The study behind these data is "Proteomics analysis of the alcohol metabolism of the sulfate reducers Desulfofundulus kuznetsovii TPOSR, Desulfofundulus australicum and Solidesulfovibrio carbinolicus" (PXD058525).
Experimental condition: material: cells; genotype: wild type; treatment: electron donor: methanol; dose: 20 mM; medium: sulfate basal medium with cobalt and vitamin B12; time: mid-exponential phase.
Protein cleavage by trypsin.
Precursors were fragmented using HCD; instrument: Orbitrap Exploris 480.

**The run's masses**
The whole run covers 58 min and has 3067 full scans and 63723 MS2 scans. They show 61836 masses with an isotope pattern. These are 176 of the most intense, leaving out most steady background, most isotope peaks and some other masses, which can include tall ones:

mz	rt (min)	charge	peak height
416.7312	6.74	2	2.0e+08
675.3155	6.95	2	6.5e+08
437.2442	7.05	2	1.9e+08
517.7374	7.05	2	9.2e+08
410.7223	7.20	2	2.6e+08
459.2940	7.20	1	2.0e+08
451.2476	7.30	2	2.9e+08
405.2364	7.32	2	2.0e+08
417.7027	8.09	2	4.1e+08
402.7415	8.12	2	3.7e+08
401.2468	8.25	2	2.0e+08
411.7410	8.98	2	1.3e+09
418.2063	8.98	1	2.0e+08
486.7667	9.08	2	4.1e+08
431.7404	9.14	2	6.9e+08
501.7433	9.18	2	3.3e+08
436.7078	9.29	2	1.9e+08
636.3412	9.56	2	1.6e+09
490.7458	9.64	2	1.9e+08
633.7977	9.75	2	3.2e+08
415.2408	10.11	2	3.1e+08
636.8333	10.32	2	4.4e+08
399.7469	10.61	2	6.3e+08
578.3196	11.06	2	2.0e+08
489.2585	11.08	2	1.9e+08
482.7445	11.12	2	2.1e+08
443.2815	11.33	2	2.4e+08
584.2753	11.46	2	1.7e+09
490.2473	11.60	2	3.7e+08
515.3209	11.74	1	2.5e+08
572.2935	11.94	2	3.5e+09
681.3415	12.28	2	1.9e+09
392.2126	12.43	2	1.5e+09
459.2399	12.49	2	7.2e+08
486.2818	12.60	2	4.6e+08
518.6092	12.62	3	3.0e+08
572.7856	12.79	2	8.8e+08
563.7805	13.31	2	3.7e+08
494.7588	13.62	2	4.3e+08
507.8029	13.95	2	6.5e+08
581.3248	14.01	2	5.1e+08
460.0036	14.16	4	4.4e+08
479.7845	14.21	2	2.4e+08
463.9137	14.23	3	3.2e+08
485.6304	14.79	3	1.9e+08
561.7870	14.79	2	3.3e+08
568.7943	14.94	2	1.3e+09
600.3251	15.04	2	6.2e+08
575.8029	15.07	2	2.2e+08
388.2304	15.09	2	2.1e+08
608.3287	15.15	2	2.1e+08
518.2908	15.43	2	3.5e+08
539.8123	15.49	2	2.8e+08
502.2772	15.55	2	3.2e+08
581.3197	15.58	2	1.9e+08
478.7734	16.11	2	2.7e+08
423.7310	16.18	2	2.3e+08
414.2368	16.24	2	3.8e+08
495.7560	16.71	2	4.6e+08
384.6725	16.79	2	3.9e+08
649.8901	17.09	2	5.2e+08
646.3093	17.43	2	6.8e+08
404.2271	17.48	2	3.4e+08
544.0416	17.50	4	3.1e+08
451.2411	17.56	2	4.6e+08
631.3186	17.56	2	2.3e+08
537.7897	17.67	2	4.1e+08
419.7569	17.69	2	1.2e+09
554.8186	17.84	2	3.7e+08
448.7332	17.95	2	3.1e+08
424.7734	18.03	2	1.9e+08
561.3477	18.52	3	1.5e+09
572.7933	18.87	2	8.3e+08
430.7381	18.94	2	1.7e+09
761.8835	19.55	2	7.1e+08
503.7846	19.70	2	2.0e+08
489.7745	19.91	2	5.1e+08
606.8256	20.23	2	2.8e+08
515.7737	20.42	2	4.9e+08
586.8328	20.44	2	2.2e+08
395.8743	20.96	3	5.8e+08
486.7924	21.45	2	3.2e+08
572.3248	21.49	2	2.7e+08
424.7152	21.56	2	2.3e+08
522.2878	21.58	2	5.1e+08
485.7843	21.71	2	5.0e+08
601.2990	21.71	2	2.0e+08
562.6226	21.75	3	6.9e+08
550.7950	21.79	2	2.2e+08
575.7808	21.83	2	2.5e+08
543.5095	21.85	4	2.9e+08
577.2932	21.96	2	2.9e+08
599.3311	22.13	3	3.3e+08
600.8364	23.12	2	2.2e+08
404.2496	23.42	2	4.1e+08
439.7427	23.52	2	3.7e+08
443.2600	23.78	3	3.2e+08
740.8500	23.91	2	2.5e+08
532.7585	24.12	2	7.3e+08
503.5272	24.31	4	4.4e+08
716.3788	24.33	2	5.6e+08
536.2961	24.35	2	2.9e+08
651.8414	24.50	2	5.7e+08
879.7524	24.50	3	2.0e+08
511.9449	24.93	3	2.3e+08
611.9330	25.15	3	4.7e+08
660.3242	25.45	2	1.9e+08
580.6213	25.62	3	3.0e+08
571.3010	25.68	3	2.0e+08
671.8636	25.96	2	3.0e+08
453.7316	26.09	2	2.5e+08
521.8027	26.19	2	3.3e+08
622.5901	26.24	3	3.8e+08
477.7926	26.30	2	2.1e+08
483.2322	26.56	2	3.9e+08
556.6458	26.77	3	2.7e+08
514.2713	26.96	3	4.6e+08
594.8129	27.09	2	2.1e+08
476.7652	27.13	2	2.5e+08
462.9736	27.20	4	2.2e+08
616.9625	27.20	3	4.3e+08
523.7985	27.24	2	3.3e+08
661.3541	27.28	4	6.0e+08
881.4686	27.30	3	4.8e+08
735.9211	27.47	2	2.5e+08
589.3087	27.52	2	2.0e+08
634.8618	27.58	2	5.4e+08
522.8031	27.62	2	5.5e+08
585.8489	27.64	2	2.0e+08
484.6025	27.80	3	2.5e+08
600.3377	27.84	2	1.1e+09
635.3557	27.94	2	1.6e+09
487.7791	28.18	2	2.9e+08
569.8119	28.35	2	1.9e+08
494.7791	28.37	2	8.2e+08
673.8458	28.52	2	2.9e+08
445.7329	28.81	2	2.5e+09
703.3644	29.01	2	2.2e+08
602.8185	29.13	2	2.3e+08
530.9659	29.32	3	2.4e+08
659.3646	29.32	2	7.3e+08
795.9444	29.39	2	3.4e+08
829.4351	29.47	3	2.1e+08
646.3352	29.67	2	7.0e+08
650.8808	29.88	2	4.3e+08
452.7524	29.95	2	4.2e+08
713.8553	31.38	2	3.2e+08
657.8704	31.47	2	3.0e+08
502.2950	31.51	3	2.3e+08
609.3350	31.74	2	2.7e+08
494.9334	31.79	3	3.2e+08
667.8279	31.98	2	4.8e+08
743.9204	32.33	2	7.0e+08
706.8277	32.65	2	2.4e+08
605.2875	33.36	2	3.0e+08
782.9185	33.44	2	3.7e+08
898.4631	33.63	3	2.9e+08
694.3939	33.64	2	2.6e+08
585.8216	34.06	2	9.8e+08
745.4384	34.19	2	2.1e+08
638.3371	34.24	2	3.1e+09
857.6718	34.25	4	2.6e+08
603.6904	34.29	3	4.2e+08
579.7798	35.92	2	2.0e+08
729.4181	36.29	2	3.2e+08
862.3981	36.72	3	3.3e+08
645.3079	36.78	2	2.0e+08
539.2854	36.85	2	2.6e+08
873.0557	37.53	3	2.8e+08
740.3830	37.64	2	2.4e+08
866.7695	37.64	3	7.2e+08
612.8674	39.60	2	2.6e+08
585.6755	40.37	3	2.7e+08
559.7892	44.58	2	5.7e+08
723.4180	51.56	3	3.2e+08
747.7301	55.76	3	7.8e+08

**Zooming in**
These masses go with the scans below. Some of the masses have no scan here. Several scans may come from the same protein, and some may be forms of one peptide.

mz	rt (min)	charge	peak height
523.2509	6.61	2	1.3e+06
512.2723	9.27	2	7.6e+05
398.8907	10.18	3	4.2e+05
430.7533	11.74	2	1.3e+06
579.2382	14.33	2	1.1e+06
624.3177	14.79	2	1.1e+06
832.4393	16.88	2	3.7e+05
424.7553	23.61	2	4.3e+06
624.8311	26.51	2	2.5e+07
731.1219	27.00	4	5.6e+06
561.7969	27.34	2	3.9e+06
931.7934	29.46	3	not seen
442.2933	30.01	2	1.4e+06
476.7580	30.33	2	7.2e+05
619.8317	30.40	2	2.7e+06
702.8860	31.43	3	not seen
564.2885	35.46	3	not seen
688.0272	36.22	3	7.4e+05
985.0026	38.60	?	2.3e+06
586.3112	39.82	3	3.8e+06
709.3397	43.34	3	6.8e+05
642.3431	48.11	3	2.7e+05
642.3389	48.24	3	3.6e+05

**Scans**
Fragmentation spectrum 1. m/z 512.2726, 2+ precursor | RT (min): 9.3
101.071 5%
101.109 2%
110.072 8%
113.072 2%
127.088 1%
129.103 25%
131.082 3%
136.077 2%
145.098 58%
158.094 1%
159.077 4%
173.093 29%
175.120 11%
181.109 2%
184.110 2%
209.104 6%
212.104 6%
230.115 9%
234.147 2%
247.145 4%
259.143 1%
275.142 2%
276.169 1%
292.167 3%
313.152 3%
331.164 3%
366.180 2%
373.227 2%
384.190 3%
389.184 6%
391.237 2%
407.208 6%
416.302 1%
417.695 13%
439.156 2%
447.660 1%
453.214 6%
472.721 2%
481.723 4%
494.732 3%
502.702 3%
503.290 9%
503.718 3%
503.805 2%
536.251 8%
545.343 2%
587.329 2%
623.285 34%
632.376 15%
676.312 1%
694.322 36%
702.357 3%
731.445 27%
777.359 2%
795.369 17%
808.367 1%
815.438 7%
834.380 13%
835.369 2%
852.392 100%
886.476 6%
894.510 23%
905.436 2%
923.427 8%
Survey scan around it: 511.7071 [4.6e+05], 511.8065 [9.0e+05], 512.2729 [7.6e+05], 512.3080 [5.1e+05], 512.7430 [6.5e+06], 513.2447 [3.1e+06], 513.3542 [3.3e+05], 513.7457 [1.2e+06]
Peaks accounted for:
ion	m/z
y1	175.120
y5	587.329
y6	702.357
y7	815.438
y8	886.476
b2	209.104
y1-NH3	158.094
a2	181.109
Imm-Q	101.071
Imm-H	110.072
Best candidate: HALDVQGQR
Confidence in the match: 90%
Close rivals: -
Probable co-eluting peptide: KYVSELKR [z=2] - b2 292.167, b3 391.237, y3 416.302, y4 545.343, y5 632.376, y6 731.445, y7 894.510

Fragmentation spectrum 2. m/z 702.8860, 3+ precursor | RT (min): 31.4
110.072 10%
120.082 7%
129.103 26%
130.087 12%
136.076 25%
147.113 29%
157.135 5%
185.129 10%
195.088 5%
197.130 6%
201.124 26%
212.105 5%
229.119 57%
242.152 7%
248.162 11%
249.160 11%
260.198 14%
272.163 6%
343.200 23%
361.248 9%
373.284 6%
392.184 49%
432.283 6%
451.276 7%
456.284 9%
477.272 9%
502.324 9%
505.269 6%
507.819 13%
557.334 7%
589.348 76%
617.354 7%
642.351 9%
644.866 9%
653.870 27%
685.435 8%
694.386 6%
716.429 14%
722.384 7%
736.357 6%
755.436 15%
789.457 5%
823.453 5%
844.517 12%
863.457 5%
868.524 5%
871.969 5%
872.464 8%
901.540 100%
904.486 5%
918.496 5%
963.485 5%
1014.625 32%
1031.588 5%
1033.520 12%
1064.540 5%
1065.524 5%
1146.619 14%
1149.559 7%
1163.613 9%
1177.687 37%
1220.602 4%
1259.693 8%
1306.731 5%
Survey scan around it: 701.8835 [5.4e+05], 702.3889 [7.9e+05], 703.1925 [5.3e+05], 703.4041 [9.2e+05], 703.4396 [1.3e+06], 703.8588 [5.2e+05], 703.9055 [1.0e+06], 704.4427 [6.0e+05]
Peaks accounted for: no assignments
Best candidate: none found

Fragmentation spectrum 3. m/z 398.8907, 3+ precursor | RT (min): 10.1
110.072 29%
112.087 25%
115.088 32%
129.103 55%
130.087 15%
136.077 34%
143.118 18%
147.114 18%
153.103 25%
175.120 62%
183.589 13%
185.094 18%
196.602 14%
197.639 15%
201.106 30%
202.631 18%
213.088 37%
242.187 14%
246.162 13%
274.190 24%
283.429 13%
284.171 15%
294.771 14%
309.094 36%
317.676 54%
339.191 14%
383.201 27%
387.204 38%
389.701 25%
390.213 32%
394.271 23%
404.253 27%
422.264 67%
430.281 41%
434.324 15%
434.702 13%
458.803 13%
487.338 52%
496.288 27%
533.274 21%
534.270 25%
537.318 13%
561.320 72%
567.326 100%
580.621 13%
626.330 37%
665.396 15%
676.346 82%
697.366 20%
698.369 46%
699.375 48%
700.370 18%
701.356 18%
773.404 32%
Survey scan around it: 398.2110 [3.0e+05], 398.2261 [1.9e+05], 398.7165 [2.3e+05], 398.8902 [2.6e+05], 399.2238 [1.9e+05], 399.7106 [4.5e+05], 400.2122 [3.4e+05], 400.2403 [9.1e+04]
Peaks accounted for:
ion	m/z
y1	175.120
y4	430.281
y5	561.320
y6	676.346
y7	773.404
y7^2	387.204
b3	422.264
b5^2	317.676
b6^2	383.201
b3-H2O	404.253
b3-H2O^2	202.631
a3	394.271
Imm-H	110.072
Imm-R-NH3	112.087
Best candidate: RKHPDMAALR
Confidence in the match: 99%
Close rivals: -

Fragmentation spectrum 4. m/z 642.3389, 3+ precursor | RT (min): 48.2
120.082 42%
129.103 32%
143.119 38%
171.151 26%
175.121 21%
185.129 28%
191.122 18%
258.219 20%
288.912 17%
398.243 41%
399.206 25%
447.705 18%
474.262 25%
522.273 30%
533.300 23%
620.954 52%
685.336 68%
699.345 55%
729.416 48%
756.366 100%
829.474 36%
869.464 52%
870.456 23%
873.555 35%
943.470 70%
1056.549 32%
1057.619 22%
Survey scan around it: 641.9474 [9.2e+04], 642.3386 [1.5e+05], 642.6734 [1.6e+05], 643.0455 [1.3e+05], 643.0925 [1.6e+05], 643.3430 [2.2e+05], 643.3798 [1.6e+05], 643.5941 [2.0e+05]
Peaks accounted for:
ion	m/z
y1	175.121
y4	522.273
y5	685.336
y6	756.366
y7	869.464
b6	699.345
b8	943.470
b9	1056.549
int(LA)	185.129
Imm-F	120.082
Best candidate: QRGEDLPFLLAYFAER
Confidence in the match: 90%
Close rivals: -

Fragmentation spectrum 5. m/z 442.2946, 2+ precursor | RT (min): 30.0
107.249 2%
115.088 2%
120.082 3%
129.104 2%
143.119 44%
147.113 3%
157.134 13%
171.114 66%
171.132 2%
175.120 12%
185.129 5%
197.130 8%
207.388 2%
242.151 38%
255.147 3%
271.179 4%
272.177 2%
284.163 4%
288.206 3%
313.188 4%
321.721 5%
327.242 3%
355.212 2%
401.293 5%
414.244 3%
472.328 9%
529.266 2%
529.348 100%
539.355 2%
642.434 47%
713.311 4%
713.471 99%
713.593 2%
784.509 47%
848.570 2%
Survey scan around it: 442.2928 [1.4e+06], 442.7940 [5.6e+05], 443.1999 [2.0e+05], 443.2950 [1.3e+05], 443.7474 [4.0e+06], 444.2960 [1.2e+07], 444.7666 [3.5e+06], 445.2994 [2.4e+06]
Peaks accounted for:
ion	m/z
y1	175.120
y2	288.206
y3	401.293
y4	472.328
y5	529.348
y6	642.434
y6^2	321.721
y7	713.471
y8	784.509
b2	171.114
b3	242.151
y2-NH3	271.179
a2	143.119
int(AL-CO)	157.134
int(AL)	185.129
int(AALG)	313.188
Best candidate: VAALGALLR
Confidence in the match: 99%
Close rivals: -

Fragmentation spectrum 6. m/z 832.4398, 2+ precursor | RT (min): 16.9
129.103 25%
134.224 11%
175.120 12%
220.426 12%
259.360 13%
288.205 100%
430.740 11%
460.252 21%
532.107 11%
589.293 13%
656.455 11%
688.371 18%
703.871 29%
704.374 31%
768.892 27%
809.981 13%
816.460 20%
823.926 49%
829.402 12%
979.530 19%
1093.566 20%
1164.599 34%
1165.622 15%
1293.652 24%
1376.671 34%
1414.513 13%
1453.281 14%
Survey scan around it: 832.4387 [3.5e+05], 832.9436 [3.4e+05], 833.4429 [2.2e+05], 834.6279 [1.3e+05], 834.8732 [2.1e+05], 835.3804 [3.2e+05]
Peaks accounted for:
ion	m/z
y1	175.120
y2	288.205
y4	460.252
y5	589.293
y6	688.371
y7	816.460
y8	979.530
y9	1093.566
y10	1164.599
y11	1293.652
y12^2	703.871
b12	1376.671
parent-NH3^2	823.926
y12^2 iso1	704.374
Best candidate: KELEANYKVEGDLR
Confidence in the match: 99%
Close rivals: -

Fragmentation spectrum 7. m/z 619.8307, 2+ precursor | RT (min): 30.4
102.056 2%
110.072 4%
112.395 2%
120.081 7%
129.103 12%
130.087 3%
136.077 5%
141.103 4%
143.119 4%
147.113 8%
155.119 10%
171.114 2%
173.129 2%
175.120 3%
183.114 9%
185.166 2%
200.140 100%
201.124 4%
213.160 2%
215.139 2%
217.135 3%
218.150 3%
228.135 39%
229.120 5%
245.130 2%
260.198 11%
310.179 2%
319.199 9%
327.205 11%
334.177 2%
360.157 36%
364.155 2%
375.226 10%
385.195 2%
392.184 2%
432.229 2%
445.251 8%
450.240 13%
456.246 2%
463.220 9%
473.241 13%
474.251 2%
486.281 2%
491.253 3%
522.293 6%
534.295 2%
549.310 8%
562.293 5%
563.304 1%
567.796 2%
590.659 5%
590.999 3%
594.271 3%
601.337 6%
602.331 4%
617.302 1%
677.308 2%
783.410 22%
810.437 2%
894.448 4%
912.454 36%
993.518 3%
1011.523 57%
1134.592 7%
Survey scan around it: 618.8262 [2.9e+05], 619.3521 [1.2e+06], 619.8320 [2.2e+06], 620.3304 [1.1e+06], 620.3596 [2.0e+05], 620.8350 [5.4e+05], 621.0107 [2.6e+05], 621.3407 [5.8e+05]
Peaks accounted for:
ion	m/z
y1	147.113
y2	218.150
y3	319.199
y4	450.240
y5	549.310
y7	783.410
y8	912.454
y9	1011.523
b2	228.135
b3	327.205
b4	456.246
y1-H2O	129.103
y1-NH3	130.087
y2-NH3	201.124
y4-H2O	432.229
y6-H2O	602.331
y8-H2O	894.448
y9-H2O	993.518
b3-NH3	310.179
a2	200.140
int(AV-CO)	143.119
int(AV)	171.114
int(IV-CO)	185.166
int(IV)	213.160
int(VE)	229.120
int(YAV)	334.177
int(EYA)	364.155
int(VEY)	392.184
int(VEYA)	463.220
Imm-E	102.056
Imm-Y	136.077
Best candidate: NIVEYAVMTAK
Confidence in the match: 99%
Close rivals: -

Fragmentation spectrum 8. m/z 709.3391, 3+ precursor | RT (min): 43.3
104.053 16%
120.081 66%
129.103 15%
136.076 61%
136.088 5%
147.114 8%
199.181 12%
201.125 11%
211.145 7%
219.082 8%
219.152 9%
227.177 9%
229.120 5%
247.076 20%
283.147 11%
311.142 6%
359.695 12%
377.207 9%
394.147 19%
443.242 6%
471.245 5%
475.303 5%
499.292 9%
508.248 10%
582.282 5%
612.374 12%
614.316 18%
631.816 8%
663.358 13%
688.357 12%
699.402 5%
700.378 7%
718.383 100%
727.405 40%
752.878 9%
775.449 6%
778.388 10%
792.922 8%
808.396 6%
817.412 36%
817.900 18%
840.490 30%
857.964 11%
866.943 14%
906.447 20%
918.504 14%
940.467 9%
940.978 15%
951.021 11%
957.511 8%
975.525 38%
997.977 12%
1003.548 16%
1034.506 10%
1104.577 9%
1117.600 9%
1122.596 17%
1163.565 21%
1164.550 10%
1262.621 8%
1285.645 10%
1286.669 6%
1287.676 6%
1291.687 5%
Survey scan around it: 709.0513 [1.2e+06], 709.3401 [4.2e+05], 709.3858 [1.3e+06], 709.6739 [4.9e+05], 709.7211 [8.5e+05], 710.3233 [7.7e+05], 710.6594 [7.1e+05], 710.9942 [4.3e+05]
Peaks accounted for:
ion	m/z
y1	147.114
y4	475.303
y6	663.358
y7	778.388
y9	906.447
y10	1034.506
y11	1163.565
y11^2	582.282
y12	1262.621
y12^2	631.816
y13^2	688.357
y14^2	752.878
y15^2	817.412
y16^2	866.943
y17^2	940.467
y18^2	997.977
b2	247.076
b3	394.147
y1-H2O	129.103
y15-H2O^2	808.396
a2	219.082
int(VEEL)	471.245
Imm-M	104.053
Imm-F	120.081
Best candidate: MDFVEELVEQGADGMATRK
Confidence in the match: 99%
Close rivals: -
Probable co-eluting peptide: DIKEQIIYFGTVPLMTEK [z=3] - b2 229.120, y3 377.207, y4 508.248, b5 614.316, y6 718.383, b6 727.405, b7 840.490, y8 918.504, y9 975.525, b8 1003.548, y10 1122.596

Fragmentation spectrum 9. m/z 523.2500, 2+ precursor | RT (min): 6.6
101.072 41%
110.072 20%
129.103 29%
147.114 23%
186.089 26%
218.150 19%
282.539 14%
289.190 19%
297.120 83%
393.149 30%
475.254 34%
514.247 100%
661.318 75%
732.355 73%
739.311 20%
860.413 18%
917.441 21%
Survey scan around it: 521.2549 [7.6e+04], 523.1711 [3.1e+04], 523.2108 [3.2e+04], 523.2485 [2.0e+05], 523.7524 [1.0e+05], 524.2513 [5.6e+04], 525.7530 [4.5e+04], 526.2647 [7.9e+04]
Peaks accounted for:
ion	m/z
y1	147.114
y2	218.150
y3	289.190
y5	475.254
y7	661.318
y8	732.355
y9	860.413
y10	917.441
b2	186.089
y1-H2O	129.103
b3-NH3	297.120
b8-H2O	739.311
a1	101.072
parent-H2O^2	514.247
Best candidate: QGQAGEADAAK
Confidence in the match: 99%
Close rivals: -

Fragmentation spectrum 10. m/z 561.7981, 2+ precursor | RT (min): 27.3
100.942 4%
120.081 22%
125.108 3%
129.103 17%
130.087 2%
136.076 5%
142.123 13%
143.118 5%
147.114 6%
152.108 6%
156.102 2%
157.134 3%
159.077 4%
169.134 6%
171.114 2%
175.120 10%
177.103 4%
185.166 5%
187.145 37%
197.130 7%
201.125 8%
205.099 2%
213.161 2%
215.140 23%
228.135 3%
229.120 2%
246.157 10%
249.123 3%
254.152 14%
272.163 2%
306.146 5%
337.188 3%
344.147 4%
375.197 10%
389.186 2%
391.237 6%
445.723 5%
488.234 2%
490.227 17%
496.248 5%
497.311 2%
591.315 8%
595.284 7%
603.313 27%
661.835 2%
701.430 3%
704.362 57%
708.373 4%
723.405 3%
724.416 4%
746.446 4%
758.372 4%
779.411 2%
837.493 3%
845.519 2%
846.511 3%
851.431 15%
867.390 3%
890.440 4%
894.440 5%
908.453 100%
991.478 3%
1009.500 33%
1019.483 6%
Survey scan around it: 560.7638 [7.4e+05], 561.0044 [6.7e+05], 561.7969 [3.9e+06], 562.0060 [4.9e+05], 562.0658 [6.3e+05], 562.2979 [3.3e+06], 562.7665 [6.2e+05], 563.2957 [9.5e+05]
Peaks accounted for:
ion	m/z
y1	175.120
y2	246.157
y3	375.197
y4	490.227
y5	603.313
y6	704.362
y7	851.431
y8	908.453
y9	1009.500
b2	215.140
b3	272.163
y8-H2O	890.440
y8-H2O^2	445.723
y9-H2O^2	496.248
b2-H2O	197.130
b3-H2O	254.152
a2	187.145
int(TG)	159.077
int(GF-CO)	177.103
int(LD-CO)	201.125
int(GF)	205.099
int(LD)	229.120
int(FT)	249.123
int(TGF)	306.146
Imm-F	120.081
Best candidate: LTGFTLDEAR
Confidence in the match: 99%
Close rivals: -

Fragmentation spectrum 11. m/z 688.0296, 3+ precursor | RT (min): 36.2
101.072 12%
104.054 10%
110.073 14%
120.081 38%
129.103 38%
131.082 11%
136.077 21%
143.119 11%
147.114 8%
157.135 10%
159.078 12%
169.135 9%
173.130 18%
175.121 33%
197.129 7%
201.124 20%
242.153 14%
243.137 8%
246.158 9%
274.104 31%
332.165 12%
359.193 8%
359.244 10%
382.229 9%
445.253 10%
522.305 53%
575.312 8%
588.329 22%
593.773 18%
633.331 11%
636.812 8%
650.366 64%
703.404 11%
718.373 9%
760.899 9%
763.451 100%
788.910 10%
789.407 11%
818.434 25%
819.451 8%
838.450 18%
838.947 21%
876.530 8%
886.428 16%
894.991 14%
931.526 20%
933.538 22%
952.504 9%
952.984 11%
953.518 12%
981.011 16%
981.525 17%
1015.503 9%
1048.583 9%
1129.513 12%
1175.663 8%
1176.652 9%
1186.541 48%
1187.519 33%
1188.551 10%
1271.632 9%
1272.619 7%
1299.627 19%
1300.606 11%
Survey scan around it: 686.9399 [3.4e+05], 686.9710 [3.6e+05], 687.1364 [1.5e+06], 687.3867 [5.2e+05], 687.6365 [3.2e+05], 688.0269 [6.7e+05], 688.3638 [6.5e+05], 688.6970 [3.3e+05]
Peaks accounted for:
ion	m/z
y1	175.121
y2	246.158
y3	359.244
y4	522.305
y5	650.366
y6	763.451
y6^2	382.229
y7	876.530
y9	1048.583
y10	1176.652
y13^2	788.910
y14^2	838.450
y15^2	894.991
y16^2	952.504
y17^2	981.011
b2	159.078
b3	274.104
b8	886.428
b10	1129.513
b11	1186.541
b11^2	593.773
b12	1299.627
y5-NH3	633.331
a2	131.082
a12	1271.632
int(LQ)	242.153
Imm-Q	101.072
Imm-Y	136.077
y13^2 iso1	789.407
y14^2 iso1	838.947
Best candidate: TGDIVREDQDGILQYLAR
Confidence in the match: 99%
Close rivals: -

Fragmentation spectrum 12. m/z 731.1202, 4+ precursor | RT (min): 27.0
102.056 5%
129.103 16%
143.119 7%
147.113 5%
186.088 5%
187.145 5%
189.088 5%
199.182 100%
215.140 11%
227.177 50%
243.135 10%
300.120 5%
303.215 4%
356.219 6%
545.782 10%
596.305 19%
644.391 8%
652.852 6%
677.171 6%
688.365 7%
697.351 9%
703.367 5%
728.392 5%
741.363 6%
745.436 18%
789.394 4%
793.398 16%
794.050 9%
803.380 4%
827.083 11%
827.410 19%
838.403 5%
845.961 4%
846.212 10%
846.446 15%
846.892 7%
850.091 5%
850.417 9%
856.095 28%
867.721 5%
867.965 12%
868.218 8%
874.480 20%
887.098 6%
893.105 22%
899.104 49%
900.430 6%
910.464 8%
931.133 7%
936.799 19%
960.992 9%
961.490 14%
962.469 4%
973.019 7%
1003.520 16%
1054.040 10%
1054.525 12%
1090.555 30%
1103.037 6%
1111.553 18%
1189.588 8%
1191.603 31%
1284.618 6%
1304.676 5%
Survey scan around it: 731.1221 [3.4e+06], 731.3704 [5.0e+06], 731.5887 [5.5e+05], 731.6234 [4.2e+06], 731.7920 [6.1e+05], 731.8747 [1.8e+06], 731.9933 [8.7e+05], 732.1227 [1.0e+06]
Peaks accounted for:
ion	m/z
y1	147.113
y2	303.215
y5	644.391
y6	745.436
y7	874.480
y8	1003.520
y9	1090.555
y9^2	545.782
y10	1191.603
y10^2	596.305
y11	1304.676
y11^2	652.852
y12^2	688.365
y14^2	789.394
y16^2	910.464
y17^2	960.992
y18^2	1054.040
y19^2	1111.553
y19^3	741.363
y21^2	1189.588
y21^3	793.398
y22^3	827.083
y23^3	856.095
y24^3	899.104
y25^3	936.799
b2	227.177
b3	356.219
y1-H2O	129.103
y19-NH3^2	1103.037
a2	199.182
int(LT-CO)	187.145
int(ST)	189.088
int(LT)	215.140
int(LE)	243.135
Imm-E	102.056
y17^2 iso1	961.490
Best candidate: ILESTGVDWTKNSDALTSEETNNIRK
Confidence in the match: 99%
Close rivals: -

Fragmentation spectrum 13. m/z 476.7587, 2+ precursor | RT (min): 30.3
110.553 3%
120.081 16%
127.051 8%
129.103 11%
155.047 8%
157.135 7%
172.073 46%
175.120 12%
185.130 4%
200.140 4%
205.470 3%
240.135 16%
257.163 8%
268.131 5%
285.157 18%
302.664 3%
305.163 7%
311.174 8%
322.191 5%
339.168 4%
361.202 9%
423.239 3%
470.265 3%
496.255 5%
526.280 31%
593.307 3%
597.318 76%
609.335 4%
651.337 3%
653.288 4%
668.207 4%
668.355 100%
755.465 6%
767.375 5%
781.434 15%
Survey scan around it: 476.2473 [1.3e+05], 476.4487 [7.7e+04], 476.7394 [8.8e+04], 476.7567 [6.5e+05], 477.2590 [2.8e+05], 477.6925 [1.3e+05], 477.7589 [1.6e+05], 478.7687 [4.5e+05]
Peaks accounted for:
ion	m/z
y1	175.120
y2	322.191
y4	526.280
y5	597.318
y6	668.355
y7	781.434
b2	172.073
b3	285.157
y2-NH3	305.163
b2-NH3	155.047
b3-NH3	268.131
b4-NH3	339.168
a3	257.163
int(IA-CO)	157.135
int(IA)	185.130
Imm-F	120.081
Best candidate: GNIAAGFFR
Confidence in the match: 99%
Close rivals: -

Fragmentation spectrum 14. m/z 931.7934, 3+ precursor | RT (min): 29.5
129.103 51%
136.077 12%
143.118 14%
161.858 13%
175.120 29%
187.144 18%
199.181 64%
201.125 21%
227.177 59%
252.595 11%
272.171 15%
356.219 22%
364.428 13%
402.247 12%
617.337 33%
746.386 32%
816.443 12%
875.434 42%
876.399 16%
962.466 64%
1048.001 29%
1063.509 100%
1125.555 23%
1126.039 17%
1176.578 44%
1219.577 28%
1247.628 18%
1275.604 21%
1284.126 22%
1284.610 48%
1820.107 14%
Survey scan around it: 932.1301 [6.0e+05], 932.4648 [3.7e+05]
Relative to scan 12, this peptide measures about 128.09 Da lighter. The peaks in common include that scan's b2 and b3. Moved by the same mass: that scan's y2 to 175.120 (y1 here), y6 to 617.337 (y5 here), y7 to 746.386 (y6 here), y8 to 875.434 (y7 here), y9 to 962.466 (y8 here).
Peaks accounted for:
ion	m/z
y1	175.120
y3	402.247
y5	617.337
y6	746.386
y7	875.434
y8	962.466
y9	1063.509
y10	1176.578
y11	1247.628
y20^2	1125.555
y22^2	1219.577
b2	227.177
b3	356.219
y23-NH3^2	1275.604
a2	199.181
Best candidate: ILESTGVDWTKNSDALTSEETNNIR
Confidence in the match: 99%
Close rivals: -

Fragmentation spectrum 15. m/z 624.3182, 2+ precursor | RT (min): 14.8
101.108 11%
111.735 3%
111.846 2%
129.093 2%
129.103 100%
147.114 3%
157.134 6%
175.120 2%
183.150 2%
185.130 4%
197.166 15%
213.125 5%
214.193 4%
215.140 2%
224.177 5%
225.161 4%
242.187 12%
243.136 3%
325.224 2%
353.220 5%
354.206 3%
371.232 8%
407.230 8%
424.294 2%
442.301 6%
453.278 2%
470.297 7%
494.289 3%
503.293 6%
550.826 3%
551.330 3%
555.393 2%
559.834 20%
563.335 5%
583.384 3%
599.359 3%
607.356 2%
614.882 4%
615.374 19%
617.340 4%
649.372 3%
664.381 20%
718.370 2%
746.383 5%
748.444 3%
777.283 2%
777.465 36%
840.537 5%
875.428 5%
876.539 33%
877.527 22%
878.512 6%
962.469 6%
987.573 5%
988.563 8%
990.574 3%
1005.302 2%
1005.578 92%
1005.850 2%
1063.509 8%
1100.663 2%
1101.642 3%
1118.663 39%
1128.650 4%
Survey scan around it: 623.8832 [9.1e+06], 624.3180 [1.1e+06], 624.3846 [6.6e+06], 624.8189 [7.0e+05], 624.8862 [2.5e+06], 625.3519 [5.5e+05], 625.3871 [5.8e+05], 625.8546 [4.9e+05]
Compared with scan 14, the neutral mass is about 1545.74 Da lighter. Shared peaks include that scan's y1, y5, y6, y7, y8 and y9.
Peaks accounted for:
ion	m/z
y1	175.120
y5	617.340
y6	746.383
y7	875.428
y8	962.469
y9	1063.509
b2	185.130
a2	157.134
Best candidate: ALTSEETNNIR
Confidence in the match: 80%
Close rivals: -

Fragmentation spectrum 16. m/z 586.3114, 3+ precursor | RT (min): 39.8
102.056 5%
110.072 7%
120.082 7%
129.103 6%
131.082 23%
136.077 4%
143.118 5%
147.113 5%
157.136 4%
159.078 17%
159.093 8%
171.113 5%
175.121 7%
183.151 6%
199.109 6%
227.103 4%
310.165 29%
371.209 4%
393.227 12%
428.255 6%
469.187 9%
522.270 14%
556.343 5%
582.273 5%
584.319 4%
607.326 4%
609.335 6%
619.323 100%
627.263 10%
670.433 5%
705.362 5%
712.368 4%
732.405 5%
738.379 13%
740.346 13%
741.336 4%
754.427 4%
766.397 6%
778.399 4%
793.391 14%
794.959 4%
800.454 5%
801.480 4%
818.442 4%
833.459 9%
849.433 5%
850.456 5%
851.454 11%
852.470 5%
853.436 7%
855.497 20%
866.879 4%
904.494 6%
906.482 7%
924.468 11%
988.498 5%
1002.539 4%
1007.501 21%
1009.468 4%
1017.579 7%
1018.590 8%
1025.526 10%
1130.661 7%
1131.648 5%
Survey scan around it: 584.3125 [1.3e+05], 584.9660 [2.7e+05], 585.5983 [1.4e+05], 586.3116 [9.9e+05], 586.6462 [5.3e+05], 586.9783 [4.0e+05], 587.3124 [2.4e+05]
Peaks accounted for:
ion	m/z
y1	175.121
y3	393.227
y4	522.270
y5	619.323
y5^2	310.165
y6	732.405
y7	833.459
y8	904.494
y9	1017.579
y10	1130.661
b2	159.078
b6	627.263
b7	740.346
b8	853.436
b9	924.468
b10	1025.526
b10-H2O	1007.501
a2	131.082
int(PE-CO)	199.109
int(PE)	227.103
int(AMEH)	469.187
Imm-E	102.056
Imm-H	110.072
Imm-F	120.082
y9 iso1	1018.590
Best candidate: SAAMEHILATLPEFAR
Confidence in the match: 99%
Close rivals: -

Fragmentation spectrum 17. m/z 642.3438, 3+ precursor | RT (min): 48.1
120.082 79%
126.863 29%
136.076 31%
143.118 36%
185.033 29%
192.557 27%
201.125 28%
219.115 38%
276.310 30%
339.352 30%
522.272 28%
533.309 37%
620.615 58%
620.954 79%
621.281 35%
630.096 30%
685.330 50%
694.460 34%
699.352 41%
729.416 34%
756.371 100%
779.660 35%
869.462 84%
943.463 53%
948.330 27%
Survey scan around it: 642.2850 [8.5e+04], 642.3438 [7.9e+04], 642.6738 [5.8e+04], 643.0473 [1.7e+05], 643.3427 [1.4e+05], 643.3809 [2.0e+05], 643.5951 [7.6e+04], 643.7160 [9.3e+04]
The same precursor as scan 4 and at about the same time. The peaks in common include scan 4's b6, b8, y4, y5, y6 and y7.
Peaks accounted for:
ion	m/z
y4	522.272
y5	685.330
y6	756.371
y7	869.462
b6	699.352
b8	943.463
int(FA)	219.115
Imm-F	120.082
Imm-Y	136.076
Best candidate: QRGEDLPFLLAYFAER
Confidence in the match: 90%
Close rivals: -

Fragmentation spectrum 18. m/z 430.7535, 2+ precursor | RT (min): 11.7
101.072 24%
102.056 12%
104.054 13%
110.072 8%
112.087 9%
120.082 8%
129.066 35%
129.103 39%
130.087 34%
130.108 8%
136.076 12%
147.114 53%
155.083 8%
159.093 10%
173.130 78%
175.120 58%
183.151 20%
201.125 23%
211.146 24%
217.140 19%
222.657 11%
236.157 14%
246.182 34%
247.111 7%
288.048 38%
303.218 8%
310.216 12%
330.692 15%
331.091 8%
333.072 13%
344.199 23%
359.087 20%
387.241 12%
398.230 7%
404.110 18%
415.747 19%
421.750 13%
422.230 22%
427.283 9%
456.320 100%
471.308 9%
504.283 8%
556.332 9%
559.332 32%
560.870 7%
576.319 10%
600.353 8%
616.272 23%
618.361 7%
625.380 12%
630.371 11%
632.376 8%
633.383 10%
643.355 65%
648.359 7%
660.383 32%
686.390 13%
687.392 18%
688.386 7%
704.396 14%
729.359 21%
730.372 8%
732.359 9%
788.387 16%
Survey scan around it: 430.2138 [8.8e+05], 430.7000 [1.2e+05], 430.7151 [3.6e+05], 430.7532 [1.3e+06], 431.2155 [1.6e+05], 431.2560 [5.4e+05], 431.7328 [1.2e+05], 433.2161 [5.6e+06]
Peaks accounted for: no assignments
Best candidate: unassigned

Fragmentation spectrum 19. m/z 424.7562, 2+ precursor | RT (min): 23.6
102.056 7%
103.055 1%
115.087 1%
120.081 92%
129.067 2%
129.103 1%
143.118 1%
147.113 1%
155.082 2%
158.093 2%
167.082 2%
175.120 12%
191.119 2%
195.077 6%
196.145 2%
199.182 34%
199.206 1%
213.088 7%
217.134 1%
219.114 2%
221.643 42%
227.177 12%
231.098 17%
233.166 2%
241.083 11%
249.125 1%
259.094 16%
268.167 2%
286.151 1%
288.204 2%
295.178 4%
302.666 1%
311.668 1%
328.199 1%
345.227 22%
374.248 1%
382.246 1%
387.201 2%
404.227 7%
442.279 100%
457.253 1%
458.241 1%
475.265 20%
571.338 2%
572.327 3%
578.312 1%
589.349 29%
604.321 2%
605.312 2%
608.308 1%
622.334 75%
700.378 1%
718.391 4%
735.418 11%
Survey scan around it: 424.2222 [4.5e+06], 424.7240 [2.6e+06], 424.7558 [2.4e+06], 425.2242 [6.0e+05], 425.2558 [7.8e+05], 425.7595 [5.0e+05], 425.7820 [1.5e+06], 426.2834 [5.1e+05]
Peaks accounted for:
ion	m/z
y1	175.120
y3	404.227
y4	475.265
y5	622.334
y5^2	311.668
y6	735.418
b2	227.177
b3	374.248
y1-NH3	158.093
y2-NH3	286.151
y3-NH3	387.201
y4-H2O	457.253
y4-NH3	458.241
y5-H2O	604.321
y5-NH3	605.312
y5-H2O^2	302.666
y6-NH3	718.391
a2	199.182
int(FA-CO)	191.119
int(FA)	219.114
Imm-F	120.081
Best candidate: LLFATQR
Confidence in the match: 95%
Close rivals: -

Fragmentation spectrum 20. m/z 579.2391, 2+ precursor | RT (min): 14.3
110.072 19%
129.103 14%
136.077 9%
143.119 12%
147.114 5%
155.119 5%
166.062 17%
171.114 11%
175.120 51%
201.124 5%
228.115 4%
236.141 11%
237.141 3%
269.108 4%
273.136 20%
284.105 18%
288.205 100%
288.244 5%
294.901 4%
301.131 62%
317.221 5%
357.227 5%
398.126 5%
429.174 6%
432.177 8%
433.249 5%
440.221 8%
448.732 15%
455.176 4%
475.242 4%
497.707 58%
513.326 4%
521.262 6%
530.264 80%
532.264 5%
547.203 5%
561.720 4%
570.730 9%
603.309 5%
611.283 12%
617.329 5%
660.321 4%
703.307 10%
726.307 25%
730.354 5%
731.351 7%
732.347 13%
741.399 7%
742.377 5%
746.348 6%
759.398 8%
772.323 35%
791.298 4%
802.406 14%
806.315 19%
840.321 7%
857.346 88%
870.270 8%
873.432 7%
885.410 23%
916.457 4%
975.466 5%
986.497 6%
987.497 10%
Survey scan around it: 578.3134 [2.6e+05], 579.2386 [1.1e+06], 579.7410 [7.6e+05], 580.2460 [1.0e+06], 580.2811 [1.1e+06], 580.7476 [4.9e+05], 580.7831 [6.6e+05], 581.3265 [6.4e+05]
Peaks accounted for: no assignments
Best candidate: no confident match

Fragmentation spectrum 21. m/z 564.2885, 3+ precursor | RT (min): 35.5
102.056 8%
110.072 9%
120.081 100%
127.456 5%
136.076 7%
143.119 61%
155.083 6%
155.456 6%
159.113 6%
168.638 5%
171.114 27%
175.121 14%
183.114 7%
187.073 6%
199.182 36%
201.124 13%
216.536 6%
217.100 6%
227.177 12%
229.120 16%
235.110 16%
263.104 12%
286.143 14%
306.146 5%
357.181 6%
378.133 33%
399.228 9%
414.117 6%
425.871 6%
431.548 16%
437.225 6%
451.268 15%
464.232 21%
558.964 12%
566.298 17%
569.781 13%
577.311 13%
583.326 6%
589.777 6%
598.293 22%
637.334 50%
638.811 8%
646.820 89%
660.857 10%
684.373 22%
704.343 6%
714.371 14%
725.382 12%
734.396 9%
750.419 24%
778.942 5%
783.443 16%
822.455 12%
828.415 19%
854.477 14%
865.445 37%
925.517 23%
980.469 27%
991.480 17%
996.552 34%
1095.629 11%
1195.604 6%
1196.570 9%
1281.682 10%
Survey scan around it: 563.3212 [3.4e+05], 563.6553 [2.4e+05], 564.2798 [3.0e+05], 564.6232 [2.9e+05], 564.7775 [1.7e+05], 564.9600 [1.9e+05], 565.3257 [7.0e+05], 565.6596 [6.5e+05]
Peaks accounted for:
ion	m/z
y1	175.121
y4	464.232
y5	577.311
y6	714.371
y7	828.415
y8	991.480
y9^2	569.781
y10^2	598.293
y11^2	646.820
b2	171.114
b4	399.228
y10-NH3^2	589.777
a2	143.119
int(PG)	155.083
int(LS-H2O)	183.114
int(LL-CO)	199.182
int(LS)	201.124
int(LL)	227.177
int(LD)	229.120
Imm-H	110.072
Imm-F	120.081
Imm-Y	136.076
Best candidate: GLLDPGFYNHLSAMR
Confidence in the match: 99%
Close rivals: -

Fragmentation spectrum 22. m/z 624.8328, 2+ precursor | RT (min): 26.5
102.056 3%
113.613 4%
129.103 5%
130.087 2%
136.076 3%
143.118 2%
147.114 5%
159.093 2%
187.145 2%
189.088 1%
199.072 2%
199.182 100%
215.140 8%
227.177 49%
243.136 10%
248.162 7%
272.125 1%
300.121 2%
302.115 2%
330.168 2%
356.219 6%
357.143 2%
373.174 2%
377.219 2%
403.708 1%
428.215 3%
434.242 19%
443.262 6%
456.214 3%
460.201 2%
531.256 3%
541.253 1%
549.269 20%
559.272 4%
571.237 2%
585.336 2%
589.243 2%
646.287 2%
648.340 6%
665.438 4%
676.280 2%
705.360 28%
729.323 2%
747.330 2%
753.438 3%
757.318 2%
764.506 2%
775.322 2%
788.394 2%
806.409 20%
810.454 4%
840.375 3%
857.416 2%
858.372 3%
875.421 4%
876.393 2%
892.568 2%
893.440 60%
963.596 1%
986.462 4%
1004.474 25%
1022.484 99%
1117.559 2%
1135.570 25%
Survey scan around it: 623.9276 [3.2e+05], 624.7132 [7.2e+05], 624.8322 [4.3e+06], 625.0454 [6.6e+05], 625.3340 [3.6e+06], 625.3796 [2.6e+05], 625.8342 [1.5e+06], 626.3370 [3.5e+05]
Relative to scan 12, the neutral mass is about 1672.80 Da lighter. Shared peaks include scan 12's b2, b3 and y1.
Peaks accounted for:
ion	m/z
y1	147.114
y2	248.162
y3	434.242
y4	549.269
y5	648.340
y6	705.360
y7	806.409
y7^2	403.708
y8	893.440
y9	1022.484
y10	1135.570
b2	227.177
b3	356.219
y1-H2O	129.103
y1-NH3	130.087
y4-H2O	531.256
y7-H2O	788.394
y9-H2O	1004.474
y10-H2O	1117.559
a2	199.182
int(ST)	189.088
int(LE-CO)	215.140
int(LE)	243.136
int(GVD)	272.125
int(DW)	302.115
int(LES)	330.168
int(TGVD)	373.174
Imm-E	102.056
Imm-W	159.093
Best candidate: ILESTGVDWTK
Confidence in the match: 99%
Close rivals: -

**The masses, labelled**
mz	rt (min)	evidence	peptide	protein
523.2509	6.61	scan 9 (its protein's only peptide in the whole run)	QGQAGEADAAK	Hemerythrin (A0A4V0YQU1) (rests on one peptide)
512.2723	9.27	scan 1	HALDVQGQR	AMP-dependent synthetase/ligase domain-containing protein (A0A4P6HQR6)
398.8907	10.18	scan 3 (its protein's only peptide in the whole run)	RKHPDMAALR	Uncharacterized protein (A0A4P6HGD2) (rests on one peptide)
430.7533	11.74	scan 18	unknown	-
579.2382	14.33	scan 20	unknown	-
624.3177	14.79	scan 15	ALTSEETNNIR (uncertain)	rpsM, if the peptide is right
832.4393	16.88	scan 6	KELEANYKVEGDLR	rpsM
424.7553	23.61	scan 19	LLFATQR	Transcriptional regulator (A0A4V0YQG2)
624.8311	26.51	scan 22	ILESTGVDWTK	rpsM
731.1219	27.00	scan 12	ILESTGVDWTKNSDALTSEETNNIRK	rpsM
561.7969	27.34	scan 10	LTGFTLDEAR	Transcriptional regulator (A0A4V0YQG2)
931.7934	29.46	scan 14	ILESTGVDWTKNSDALTSEETNNIR	rpsM
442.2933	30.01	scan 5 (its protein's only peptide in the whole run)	VAALGALLR	mqnD (rests on one peptide)
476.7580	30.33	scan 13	GNIAAGFFR	AMP-dependent synthetase/ligase domain-containing protein (A0A4P6HQR6)
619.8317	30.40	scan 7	NIVEYAVMTAK	Transcriptional regulator (A0A4V0YQG2)
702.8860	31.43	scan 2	unknown	-
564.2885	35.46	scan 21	GLLDPGFYNHLSAMR	Transcriptional regulator (A0A4V0YQG2)
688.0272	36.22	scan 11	TGDIVREDQDGILQYLAR	AMP-dependent synthetase/ligase domain-containing protein (A0A4P6HQR6)
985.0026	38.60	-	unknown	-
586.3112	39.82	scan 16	SAAMEHILATLPEFAR	Transcriptional regulator (A0A4V0YQG2)
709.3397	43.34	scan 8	MDFVEELVEQGADGMATRK	Transcriptional regulator (A0A4V0YQG2)
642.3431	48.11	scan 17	QRGEDLPFLLAYFAER	Transcriptional regulator (A0A4V0YQG2)
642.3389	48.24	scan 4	QRGEDLPFLLAYFAER	Transcriptional regulator (A0A4V0YQG2)

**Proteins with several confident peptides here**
- Scans 1, 11 and 13: 3 peptides of AMP-dependent synthetase/ligase domain-containing protein (C3Y92_20515, A0A4P6HQR6, Solidesulfovibrio carbinolicus). These scans cover residues 2-10, 19-27 and 412-429 of its 531 residues.
- Scans 4, 7, 8, 10, 16, 17, 19 and 21: 7 peptides of Transcriptional regulator (C3Y92_02630, A0A4V0YQG2, Solidesulfovibrio carbinolicus). These scans cover residues 47-56, 117-135, 145-160, 276-282, 291-305, 313-328 and 362-372 of its 423 residues.
- Scans 6, 12, 14 and 22: 4 peptides of Small ribosomal subunit protein uS13 (rpsM, A0A4P6HQJ0, Solidesulfovibrio carbinolicus). These scans cover residues 33-71 of its 123 residues. Scan 15 may belong here too.